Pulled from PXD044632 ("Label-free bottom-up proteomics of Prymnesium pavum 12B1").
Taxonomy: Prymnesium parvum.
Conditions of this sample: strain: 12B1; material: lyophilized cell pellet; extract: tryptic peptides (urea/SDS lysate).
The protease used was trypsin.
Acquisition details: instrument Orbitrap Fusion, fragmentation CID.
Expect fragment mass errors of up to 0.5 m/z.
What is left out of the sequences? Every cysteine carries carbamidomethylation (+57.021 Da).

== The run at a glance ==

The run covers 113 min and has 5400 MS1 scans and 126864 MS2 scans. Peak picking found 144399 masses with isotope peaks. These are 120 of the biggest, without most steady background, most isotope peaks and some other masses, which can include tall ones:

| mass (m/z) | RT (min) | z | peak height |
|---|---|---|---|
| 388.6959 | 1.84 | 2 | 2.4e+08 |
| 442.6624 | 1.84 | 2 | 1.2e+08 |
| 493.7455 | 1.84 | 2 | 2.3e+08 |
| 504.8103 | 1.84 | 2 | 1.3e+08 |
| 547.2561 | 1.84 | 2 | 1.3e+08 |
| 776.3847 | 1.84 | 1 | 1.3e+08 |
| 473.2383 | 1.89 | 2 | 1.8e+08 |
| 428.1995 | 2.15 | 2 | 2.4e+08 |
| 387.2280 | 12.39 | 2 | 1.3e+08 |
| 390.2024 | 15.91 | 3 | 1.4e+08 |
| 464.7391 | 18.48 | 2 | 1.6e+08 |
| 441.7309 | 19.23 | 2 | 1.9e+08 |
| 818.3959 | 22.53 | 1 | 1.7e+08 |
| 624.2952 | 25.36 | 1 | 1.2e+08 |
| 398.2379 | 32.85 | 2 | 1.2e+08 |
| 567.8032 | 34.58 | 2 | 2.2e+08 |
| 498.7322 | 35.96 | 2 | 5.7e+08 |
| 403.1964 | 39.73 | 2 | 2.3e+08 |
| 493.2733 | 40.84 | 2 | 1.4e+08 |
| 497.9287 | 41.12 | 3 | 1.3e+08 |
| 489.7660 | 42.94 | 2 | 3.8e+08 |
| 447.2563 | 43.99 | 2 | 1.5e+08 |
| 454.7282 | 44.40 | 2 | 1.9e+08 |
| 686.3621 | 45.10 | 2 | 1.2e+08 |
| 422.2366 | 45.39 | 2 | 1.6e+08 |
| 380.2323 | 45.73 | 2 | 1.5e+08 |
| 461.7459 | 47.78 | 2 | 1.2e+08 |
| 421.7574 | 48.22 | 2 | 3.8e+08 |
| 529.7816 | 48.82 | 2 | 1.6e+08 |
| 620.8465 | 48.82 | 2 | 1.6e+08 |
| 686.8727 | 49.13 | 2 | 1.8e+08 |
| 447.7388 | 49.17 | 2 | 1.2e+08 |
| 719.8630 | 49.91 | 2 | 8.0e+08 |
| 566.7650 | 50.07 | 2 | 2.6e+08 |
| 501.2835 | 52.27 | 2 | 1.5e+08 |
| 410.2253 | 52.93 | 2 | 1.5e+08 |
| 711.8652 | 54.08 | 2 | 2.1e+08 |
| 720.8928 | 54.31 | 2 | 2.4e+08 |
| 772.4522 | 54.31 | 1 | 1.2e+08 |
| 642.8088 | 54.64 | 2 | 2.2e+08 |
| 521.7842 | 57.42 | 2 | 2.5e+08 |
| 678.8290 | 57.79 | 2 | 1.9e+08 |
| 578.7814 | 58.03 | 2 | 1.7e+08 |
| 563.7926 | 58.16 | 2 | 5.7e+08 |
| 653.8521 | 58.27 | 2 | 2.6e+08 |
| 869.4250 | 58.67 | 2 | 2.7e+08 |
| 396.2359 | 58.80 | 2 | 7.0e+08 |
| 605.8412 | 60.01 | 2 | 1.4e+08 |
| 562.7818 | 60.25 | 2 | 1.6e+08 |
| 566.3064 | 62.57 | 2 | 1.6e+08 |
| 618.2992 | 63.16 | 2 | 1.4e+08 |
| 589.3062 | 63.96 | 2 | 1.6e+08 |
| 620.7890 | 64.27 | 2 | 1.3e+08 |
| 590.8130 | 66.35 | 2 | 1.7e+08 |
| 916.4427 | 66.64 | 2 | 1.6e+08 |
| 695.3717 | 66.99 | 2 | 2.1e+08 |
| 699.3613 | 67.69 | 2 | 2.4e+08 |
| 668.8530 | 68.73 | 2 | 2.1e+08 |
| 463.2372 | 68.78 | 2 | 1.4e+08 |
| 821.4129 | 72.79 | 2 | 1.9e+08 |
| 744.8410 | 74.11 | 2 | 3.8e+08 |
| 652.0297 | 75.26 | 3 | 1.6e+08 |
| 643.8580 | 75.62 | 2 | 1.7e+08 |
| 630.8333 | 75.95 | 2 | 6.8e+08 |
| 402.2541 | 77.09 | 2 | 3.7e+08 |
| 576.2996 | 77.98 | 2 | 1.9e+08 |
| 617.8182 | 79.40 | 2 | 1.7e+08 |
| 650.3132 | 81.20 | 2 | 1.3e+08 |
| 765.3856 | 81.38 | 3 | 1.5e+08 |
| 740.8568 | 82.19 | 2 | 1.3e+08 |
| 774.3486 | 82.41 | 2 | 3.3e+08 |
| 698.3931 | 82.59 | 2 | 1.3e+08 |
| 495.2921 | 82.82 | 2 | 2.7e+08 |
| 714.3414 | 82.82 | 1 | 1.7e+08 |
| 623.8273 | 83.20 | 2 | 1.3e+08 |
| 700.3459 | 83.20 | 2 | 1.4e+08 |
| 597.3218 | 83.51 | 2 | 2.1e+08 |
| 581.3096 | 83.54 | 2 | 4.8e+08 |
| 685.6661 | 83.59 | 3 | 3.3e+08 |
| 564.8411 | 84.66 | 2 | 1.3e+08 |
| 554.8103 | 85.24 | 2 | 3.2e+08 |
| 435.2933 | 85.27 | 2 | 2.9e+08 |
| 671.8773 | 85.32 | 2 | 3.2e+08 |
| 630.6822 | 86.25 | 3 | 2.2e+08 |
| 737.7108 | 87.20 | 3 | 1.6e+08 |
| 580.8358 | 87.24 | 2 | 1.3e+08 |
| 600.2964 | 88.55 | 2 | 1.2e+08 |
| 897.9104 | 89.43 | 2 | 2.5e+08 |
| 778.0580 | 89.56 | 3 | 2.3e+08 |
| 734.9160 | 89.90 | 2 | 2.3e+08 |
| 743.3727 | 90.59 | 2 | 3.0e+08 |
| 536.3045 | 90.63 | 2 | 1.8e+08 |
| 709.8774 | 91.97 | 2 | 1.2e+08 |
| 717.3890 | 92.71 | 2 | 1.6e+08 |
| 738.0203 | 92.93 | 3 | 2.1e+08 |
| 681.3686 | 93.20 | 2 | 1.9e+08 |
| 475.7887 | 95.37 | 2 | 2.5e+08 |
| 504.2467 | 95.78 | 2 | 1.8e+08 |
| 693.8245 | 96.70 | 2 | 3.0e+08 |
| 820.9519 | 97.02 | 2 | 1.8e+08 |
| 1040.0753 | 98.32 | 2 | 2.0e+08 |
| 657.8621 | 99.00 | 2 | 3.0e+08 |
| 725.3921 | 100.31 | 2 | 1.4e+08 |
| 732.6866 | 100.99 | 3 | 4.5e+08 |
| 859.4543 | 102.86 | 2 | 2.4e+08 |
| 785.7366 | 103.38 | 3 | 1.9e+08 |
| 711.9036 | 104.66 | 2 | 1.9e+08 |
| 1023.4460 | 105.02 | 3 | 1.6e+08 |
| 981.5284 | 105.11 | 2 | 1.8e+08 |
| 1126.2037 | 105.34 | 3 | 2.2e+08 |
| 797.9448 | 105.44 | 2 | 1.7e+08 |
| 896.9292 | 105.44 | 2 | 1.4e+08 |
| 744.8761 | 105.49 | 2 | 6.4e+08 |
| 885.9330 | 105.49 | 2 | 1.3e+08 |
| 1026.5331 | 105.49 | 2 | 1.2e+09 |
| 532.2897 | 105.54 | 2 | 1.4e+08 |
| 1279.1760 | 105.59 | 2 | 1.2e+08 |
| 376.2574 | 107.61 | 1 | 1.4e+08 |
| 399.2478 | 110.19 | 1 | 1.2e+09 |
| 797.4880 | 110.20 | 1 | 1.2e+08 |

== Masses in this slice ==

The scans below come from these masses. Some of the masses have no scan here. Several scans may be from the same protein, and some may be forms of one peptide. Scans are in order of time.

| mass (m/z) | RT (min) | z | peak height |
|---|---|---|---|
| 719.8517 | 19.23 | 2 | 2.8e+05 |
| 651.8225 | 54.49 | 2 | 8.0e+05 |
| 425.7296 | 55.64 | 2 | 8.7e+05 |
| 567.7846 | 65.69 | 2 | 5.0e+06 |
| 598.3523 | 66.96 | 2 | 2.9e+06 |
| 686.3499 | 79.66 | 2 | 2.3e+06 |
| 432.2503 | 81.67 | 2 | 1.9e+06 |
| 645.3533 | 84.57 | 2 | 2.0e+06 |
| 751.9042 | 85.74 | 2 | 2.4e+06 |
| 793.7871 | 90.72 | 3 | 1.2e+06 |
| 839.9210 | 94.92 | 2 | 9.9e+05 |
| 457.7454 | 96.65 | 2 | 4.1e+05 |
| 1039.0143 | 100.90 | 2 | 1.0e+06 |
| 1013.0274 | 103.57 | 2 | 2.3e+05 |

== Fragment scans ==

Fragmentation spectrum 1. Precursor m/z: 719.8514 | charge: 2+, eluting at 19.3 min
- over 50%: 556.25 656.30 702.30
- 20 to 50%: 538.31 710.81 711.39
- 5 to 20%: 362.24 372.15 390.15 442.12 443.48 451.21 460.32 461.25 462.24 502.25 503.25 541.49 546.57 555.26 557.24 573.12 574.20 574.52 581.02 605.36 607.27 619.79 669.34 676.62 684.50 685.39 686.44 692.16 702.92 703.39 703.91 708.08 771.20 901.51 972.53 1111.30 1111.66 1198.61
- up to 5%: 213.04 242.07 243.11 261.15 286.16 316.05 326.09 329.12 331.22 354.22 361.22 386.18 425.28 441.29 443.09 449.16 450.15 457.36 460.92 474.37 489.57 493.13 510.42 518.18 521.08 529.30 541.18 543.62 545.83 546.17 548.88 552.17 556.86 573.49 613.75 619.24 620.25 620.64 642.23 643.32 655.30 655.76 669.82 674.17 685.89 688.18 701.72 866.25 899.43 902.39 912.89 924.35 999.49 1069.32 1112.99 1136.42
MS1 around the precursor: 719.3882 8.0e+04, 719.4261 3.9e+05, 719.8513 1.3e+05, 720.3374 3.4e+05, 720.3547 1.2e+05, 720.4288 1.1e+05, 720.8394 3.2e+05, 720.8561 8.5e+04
Peak labels: nothing assigned
Best candidate: no peptide assigned

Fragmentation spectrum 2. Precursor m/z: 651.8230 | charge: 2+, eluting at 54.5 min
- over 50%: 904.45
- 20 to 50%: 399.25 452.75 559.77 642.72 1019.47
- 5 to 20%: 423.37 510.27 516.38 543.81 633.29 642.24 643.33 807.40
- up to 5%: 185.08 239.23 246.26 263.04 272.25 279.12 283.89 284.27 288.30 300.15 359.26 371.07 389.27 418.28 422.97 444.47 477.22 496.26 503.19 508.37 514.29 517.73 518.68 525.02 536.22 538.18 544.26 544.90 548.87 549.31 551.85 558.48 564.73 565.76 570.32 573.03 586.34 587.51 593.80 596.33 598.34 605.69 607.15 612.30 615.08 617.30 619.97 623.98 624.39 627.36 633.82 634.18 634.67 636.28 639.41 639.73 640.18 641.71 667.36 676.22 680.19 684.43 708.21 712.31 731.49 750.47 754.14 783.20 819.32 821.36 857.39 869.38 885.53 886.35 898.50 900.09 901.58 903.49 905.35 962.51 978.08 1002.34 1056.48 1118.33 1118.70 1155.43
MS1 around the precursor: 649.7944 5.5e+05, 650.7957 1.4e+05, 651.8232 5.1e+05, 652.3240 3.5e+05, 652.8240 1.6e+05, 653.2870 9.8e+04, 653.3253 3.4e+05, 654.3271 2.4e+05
Peak labels: 549.31 is y4+, 636.28 is y5+, 750.47 is y6+, 807.40 is y7+, 904.45 is y8+, 452.75 is y8++, 1019.47 is y9+, 510.27 is y9++, 559.77 is y10++, 185.08 is b2+, 284.27 is b3+, 399.25 is b4+, 496.26 is b5+, 642.72 is p-H2O++, 905.35 is y8+ M+1
Best candidate: ALVDPGNSCTLR
Match confidence: confident

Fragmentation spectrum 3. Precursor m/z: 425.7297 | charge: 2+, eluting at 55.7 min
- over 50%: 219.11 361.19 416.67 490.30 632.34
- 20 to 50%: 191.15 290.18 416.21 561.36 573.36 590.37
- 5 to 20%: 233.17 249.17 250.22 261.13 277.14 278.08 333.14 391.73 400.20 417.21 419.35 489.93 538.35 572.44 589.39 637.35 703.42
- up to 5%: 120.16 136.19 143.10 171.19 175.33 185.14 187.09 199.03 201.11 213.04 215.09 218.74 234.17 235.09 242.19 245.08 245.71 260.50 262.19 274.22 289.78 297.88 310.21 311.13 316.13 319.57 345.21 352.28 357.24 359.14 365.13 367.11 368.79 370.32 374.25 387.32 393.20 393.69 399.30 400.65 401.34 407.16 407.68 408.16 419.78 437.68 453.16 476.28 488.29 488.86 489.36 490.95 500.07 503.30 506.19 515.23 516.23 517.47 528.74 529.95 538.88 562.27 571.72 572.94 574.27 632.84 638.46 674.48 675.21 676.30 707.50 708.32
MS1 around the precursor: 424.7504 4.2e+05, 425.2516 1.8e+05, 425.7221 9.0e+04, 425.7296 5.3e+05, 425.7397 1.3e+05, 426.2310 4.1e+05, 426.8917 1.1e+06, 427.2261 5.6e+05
Peak labels: 393.20 is y3+, 490.30 is y4+, 561.36 is y5+, 632.34 is y6+, 703.42 is y7+, 219.11 is b2+, 290.18 is b3+, 361.19 is b4+, 201.11 is b2-H2O+, 191.15 is a2+, 416.67 is p-H2O++, 562.27 is y5+ M+1
Best candidate: FAAAPAFR
Match confidence: probable

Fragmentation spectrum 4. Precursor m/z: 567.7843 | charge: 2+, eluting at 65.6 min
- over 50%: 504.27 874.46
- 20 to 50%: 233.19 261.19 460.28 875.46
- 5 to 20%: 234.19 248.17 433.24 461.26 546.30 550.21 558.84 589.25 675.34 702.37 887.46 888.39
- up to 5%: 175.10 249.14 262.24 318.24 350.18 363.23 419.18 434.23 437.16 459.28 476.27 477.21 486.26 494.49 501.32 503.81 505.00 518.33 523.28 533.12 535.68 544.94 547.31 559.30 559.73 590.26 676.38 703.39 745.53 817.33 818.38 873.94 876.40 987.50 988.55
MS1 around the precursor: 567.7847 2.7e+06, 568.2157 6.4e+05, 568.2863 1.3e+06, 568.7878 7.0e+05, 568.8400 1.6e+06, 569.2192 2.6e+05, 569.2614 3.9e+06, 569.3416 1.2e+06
Peak labels: nothing assigned
Best candidate: unknown

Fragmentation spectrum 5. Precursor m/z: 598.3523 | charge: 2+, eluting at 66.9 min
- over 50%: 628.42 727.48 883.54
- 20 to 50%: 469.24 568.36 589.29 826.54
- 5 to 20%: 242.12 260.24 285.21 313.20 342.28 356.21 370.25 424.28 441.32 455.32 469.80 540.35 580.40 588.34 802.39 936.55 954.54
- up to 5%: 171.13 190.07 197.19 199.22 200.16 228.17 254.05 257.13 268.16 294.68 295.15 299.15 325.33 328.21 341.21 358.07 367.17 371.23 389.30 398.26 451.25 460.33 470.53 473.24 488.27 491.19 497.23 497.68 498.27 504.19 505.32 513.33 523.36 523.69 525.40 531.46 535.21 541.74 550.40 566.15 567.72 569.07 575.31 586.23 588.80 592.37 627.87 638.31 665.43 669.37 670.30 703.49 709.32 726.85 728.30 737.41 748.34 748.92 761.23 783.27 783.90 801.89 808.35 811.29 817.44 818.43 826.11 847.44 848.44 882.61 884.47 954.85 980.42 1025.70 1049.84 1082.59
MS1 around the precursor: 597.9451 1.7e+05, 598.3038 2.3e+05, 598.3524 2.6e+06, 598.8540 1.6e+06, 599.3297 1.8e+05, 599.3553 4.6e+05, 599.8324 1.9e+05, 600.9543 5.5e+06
Peak labels: 260.24 is y2+, 389.30 is y3+, 460.33 is y4+, 531.46 is y5+, 628.42 is y6+, 727.48 is y7+, 826.54 is y8+, 883.54 is y9+, 954.54 is y10+, 1025.70 is y11+, 1082.59 is y12+, 242.12 is b3+, 313.20 is b4+, 370.25 is b5+, 469.24 is b6+, 568.36 is b7+, 936.55 is b11+, 451.25 is b6-H2O+, 550.40 is b7-H2O+, 285.21 is a4+, 342.28 is a5+, 441.32 is a6+, 540.35 is a7+, 589.29 is p-H2O++, 728.30 is y7+ M+1, 884.47 is y9+ M+1
Best candidate: IGAAGVVPAAELK
Match confidence: confident

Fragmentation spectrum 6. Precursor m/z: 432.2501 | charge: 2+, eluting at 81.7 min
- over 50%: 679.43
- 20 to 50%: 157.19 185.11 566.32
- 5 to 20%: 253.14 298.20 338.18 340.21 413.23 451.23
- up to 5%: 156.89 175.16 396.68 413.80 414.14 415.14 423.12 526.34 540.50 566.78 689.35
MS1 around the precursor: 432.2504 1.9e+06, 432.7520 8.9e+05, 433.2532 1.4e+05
Peak labels: 175.16 is y1+, 338.18 is y2+, 451.23 is y3+, 566.32 is y4+, 679.43 is y5+, 340.21 is y5++, 185.11 is b2+, 298.20 is b3+, 413.23 is b4+, 526.34 is b5+, 689.35 is b6+, 157.19 is a2+ or y1-H2O+, 423.12 is p-H2O++
Best candidate: ALLDLYR
Match confidence: confident

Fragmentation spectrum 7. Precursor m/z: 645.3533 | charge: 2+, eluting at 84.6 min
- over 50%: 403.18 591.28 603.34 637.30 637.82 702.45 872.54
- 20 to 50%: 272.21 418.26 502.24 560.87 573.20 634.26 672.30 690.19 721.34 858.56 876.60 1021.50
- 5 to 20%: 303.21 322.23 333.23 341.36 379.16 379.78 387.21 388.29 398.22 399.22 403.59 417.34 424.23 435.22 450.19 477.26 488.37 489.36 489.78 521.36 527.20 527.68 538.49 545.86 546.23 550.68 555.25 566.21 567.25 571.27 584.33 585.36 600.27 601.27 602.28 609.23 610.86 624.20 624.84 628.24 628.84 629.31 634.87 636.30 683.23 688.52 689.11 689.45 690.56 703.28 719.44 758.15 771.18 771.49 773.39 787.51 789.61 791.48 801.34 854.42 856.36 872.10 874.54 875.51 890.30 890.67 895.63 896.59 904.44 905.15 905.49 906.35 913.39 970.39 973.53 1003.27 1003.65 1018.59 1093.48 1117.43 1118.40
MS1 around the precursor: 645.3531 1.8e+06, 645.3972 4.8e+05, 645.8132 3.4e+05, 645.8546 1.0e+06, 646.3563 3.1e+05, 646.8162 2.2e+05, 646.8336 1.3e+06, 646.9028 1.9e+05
Peak labels: nothing assigned
Best candidate: no reliable match

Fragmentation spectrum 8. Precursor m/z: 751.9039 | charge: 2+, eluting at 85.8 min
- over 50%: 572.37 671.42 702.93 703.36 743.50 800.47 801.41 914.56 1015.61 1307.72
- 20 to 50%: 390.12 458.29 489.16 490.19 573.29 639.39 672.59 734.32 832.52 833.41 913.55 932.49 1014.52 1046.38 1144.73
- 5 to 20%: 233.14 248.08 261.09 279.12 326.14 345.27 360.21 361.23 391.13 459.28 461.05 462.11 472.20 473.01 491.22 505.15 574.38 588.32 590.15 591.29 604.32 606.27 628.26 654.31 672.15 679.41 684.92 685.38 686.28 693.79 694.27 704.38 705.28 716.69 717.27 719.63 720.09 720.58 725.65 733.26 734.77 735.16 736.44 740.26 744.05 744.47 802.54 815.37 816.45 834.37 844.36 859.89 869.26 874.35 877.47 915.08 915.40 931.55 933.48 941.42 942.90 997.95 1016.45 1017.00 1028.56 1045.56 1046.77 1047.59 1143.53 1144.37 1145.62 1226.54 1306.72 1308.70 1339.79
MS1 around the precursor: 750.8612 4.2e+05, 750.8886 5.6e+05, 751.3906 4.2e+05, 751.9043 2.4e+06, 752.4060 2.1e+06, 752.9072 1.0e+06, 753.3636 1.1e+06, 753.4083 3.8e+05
Peak labels: 248.08 is y2+, 361.23 is y3+, 458.29 is y4+, 572.37 is y5+, 671.42 is y6+, 800.47 is y7+, 913.55 is y8+, 1014.52 is y9+, 1143.53 is y10+, 1306.72 is y11+, 360.21 is b3+, 489.16 is b4+, 590.15 is b5+, 703.36 is b6+, 832.52 is b7+, 931.55 is b8+, 1045.56 is b9+, 685.38 is b6-H2O+, 1028.56 is b9-NH3+, 459.28 is y4+ M+1, 704.38 is b6+ M+1
Best candidate: VPYETLEVNPLTK
Match confidence: confident

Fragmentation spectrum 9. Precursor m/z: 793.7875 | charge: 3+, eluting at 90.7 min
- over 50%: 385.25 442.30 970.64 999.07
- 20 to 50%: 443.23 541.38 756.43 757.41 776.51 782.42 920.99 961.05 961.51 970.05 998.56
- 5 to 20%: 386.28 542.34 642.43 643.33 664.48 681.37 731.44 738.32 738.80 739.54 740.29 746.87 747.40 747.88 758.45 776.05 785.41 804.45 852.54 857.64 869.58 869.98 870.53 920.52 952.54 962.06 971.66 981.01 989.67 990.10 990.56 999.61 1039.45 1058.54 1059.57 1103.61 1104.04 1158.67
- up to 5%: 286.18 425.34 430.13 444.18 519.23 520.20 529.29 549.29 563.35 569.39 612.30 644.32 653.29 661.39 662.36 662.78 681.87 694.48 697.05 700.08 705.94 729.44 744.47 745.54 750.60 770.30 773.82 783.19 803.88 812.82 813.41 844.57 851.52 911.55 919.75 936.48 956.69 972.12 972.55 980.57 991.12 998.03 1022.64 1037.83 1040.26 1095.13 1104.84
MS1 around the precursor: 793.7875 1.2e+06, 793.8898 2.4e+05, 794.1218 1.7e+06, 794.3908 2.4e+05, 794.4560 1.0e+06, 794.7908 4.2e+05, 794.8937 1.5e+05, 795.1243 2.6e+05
Peak labels: 385.25 is y3+, 442.30 is y4+, 541.38 is y5+, 642.43 is y6+, 756.43 is y7+, 869.58 is y8+, 1158.67 is y11+, 920.99 is y18++, 999.07 is y20++, 286.18 is b3+, 970.05 is b20++, 998.56 is b21++, 851.52 is y8-H2O+, 852.54 is y8-NH3+, 952.54 is y9-H2O+, 970.64 is y9+ or y19++, 386.28 is y3+ M+1, 443.23 is y4+ M+1, 542.34 is y5+ M+1, 757.41 is y7+ M+1
Best candidate: ALTPGVKPLTTAATSTLNTVGPIR
Match confidence: confident

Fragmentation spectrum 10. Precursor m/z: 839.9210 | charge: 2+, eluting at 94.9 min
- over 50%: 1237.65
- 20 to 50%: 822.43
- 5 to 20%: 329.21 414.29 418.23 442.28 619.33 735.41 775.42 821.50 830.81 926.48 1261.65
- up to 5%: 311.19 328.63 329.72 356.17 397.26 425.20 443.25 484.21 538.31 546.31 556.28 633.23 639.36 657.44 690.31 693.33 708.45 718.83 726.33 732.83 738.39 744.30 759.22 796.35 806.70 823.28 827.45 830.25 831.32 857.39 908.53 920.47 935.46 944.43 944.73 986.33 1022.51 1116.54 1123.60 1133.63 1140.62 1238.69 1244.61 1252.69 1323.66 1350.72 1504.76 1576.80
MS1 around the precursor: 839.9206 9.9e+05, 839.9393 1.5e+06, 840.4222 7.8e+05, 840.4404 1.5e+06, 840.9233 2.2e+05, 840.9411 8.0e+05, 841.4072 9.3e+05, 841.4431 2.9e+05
Peak labels: 735.41 is y5+, 822.43 is y6+, 935.46 is y7+, 1022.51 is y8+, 1123.60 is y9+, 1252.69 is y10+, 775.42 is y13++, 657.44 is b6+, 744.30 is b7+, 857.39 is b8+, 944.43 is b9+, 538.31 is b5-H2O+, 726.33 is b7-H2O+, 926.48 is b9-H2O+, 823.28 is y6+ M+1
Best candidate: EILAETSISPWYNR
Match confidence: confident

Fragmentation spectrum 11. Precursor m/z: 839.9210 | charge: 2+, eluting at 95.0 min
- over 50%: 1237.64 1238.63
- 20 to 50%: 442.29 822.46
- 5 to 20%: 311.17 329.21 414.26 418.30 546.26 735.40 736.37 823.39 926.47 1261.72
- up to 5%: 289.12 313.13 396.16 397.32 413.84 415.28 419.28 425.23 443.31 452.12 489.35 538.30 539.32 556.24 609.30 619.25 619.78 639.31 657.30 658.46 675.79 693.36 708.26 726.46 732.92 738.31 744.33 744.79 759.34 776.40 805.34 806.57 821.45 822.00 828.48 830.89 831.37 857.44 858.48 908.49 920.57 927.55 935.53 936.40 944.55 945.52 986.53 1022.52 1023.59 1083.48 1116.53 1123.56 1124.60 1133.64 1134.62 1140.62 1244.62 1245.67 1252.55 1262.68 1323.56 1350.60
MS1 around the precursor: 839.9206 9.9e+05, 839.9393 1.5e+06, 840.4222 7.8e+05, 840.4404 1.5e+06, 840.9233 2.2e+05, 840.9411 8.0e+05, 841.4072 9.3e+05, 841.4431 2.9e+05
Same precursor as scan 10 and at about the same time. Shared peaks include scan 10's b7+, b8+, b9+, y5+, y6+, y7+, y8+ and y9+.
Peak labels: 735.40 is y5+, 822.46 is y6+, 935.53 is y7+, 1022.52 is y8+, 1123.56 is y9+, 657.30 is b6+, 744.33 is b7+, 857.44 is b8+, 944.55 is b9+, 538.30 is b5-H2O+, 726.46 is b7-H2O+, 926.47 is b9-H2O+, 539.32 is b5-H2O+ M+1, 658.46 is b6+ M+1, 736.37 is y5+ M+1, 823.39 is y6+ M+1, 858.48 is b8+ M+1, 936.40 is y7+ M+1, 945.52 is b9+ M+1, 1124.60 is y9+ M+1
Best candidate: EILAETSISPWYNR
Match confidence: confident

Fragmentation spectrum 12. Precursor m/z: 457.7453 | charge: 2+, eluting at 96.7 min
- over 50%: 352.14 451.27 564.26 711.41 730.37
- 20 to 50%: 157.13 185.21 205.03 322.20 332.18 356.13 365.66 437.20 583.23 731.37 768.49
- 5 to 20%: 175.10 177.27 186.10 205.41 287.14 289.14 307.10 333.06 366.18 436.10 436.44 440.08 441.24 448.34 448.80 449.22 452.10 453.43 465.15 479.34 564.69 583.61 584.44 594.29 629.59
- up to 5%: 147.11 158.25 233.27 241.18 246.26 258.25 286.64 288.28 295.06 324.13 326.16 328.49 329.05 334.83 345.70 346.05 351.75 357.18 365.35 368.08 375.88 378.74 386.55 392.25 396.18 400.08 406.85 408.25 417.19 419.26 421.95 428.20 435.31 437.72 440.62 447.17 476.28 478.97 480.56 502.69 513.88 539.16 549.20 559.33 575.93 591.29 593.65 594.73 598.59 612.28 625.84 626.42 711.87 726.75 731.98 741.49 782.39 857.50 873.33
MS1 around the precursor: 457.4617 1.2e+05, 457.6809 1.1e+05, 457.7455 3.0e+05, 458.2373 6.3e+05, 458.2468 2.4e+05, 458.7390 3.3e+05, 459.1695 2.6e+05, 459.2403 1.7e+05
Peak labels: 175.10 is y1+, 289.14 is y2+, 436.10 is y3+, 583.23 is y4+, 730.37 is y5+, 365.66 is y5++, 185.21 is b2+, 332.18 is b3+, 479.34 is b4+, 626.42 is b5+, 419.26 is y3-NH3+, 157.13 is a2+, 448.80 is p-H2O++, 731.37 is y5+ M+1
Best candidate: ALFFFNR
Match confidence: confident

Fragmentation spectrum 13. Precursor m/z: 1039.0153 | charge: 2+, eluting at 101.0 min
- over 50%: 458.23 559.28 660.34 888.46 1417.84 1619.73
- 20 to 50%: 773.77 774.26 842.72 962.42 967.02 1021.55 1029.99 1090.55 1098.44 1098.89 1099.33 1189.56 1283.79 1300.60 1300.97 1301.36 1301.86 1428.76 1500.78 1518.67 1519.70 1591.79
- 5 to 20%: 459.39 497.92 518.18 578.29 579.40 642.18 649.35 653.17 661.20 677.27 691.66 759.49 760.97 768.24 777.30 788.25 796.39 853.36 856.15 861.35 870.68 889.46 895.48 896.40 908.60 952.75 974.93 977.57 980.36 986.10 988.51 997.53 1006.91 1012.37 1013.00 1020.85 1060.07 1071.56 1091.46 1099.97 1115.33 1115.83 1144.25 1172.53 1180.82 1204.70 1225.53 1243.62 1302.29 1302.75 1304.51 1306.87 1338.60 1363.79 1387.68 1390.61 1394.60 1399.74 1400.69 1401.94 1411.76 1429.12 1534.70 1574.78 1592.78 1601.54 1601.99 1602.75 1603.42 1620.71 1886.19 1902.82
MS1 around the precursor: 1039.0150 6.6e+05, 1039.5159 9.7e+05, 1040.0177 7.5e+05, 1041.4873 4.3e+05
Peak labels: 458.23 is y3+, 559.28 is y4+, 660.34 is y5+, 888.46 is y7+, 1243.62 is y10+, 1300.60 is y11+, 1428.76 is y12+, 1591.79 is y13+, 796.39 is y13++, 967.02 is y16++, 649.35 is b6+, 777.30 is b7+, 962.42 is b9+, 1090.55 is b10+, 1189.56 is b11+, 1304.51 is b12+, 1417.84 is b13+, 1518.67 is b14+, 1619.73 is b15+, 1902.82 is b17+, 1574.78 is y13-NH3+, 1172.53 is b11-NH3+, 1399.74 is b13-H2O+, 1500.78 is b14-H2O+, 1029.99 is p-H2O++, 459.39 is y3+ M+1, 661.20 is y5+ M+1, 889.46 is y7+ M+1, 1091.46 is b10+ M+1, 1519.70 is b14+ M+1, 1592.78 is y13+ M+1, 1620.71 is b15+ M+1
Best candidate: GSVLEYQGQQVDLTTPWR
Match confidence: confident

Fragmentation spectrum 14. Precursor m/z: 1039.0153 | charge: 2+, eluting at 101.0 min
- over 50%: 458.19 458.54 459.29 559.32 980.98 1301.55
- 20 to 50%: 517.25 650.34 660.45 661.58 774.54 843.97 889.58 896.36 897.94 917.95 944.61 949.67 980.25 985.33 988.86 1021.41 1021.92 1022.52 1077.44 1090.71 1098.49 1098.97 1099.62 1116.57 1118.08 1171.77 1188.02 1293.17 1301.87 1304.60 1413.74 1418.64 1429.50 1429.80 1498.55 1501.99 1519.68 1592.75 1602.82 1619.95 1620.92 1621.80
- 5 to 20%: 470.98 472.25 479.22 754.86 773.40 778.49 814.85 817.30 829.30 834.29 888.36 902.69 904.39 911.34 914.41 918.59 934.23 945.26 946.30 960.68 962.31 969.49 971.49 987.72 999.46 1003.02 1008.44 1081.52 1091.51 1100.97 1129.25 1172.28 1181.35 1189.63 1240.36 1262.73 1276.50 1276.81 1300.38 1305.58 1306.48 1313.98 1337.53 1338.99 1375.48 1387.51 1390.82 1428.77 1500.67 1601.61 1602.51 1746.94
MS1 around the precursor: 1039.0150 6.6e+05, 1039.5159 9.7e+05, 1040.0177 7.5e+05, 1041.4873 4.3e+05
Same precursor as scan 13 and at about the same time. Shared peaks include that scan's b11+, b12+, b15+, y3+, y4+, y5+, y7+ and y12+.
Peak labels: 458.19 is y3+, 559.32 is y4+, 660.45 is y5+, 773.40 is y6+, 888.36 is y7+, 987.72 is y8+, 1428.77 is y12+, 917.95 is y15++, 834.29 is b8+, 1090.71 is b10+, 1189.63 is b11+, 1304.60 is b12+, 1619.95 is b15+, 817.30 is b8-NH3+, 1305.58 is b12+ M+1, 1620.92 is b15+ M+1
Best candidate: GSVLEYQGQQVDLTTPWR
Match confidence: confident

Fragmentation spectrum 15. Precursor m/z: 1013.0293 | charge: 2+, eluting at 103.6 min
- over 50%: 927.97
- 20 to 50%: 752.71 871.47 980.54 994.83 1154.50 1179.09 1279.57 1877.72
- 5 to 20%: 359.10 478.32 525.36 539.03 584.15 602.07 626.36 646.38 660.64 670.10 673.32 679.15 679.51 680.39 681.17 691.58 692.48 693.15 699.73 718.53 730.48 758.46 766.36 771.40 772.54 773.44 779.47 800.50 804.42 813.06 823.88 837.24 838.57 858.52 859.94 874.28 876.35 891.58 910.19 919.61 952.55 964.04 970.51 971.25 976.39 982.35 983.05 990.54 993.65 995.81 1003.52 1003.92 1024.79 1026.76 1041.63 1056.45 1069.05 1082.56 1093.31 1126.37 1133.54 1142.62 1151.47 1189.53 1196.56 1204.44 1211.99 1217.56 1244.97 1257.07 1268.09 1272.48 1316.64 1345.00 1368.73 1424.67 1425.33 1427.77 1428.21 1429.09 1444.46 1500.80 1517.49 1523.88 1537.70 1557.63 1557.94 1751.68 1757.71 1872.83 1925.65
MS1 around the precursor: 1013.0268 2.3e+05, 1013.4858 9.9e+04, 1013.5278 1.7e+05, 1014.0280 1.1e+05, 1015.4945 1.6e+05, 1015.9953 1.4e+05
Peak labels: 800.50 is y8+, 871.47 is y9+, 970.51 is y10+, 1316.64 is y12+, 1500.80 is y14+, 1557.63 is y15+, 779.47 is y15++, 1757.71 is y17+, 927.97 is y18++, 525.36 is b6+, 1154.50 is b11+, 952.55 is y10-H2O+, 691.58 is b8-H2O+, 1003.92 is p-H2O++
Best candidate: AVPSLGPSCWVAPTASVIGR
Match confidence: probable

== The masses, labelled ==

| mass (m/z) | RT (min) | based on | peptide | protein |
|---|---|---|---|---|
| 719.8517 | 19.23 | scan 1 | unassigned | - |
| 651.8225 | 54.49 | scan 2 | ALVDPGNSCTLR | Prostaglandin E synthase 2 (A0AB34KCW6) |
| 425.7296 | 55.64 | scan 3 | FAAAPAFR | FAD-binding PCMH-type domain-containing protein (A0AB34IX54) |
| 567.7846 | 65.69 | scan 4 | unassigned | - |
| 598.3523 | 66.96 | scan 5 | IGAAGVVPAAELK | Prostaglandin E synthase 2 (A0AB34KCW6) |
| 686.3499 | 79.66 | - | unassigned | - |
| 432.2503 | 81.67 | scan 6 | ALLDLYR | Prostaglandin E synthase 2 (A0AB34KCW6) |
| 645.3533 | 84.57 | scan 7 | unassigned | - |
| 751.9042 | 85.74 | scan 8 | VPYETLEVNPLTK | Prostaglandin E synthase 2 (A0AB34KCW6) |
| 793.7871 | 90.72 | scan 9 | ALTPGVKPLTTAATSTLNTVGPIR | Prostaglandin E synthase 2 (A0AB34KCW6) |
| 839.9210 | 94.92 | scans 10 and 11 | EILAETSISPWYNR | Prostaglandin E synthase 2 (A0AB34KCW6) |
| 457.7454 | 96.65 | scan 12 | ALFFFNR | FAD-binding PCMH-type domain-containing protein (A0AB34IX54) |
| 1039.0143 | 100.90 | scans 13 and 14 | GSVLEYQGQQVDLTTPWR | Lysine--tRNA ligase (A0AB34INA3) |
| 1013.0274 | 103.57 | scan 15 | AVPSLGPSCWVAPTASVIGR | Carbonic anhydrase (A0AB34K6G2) |

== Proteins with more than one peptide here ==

- Scans 2, 5, 6, 8, 9, 10 and 11: 6 peptides of Prostaglandin E synthase 2 (AB1Y20_001201, A0AB34KCW6). These scans cover residues 24-47, 62-81, 118-130, 268-281 and 284-295 of its 296 residues.
- Scans 3 and 12: 2 peptides of FAD-binding PCMH-type domain-containing protein (AB1Y20_007268, A0AB34IX54). These scans cover residues 416-422 and 489-496 of its 618 residues.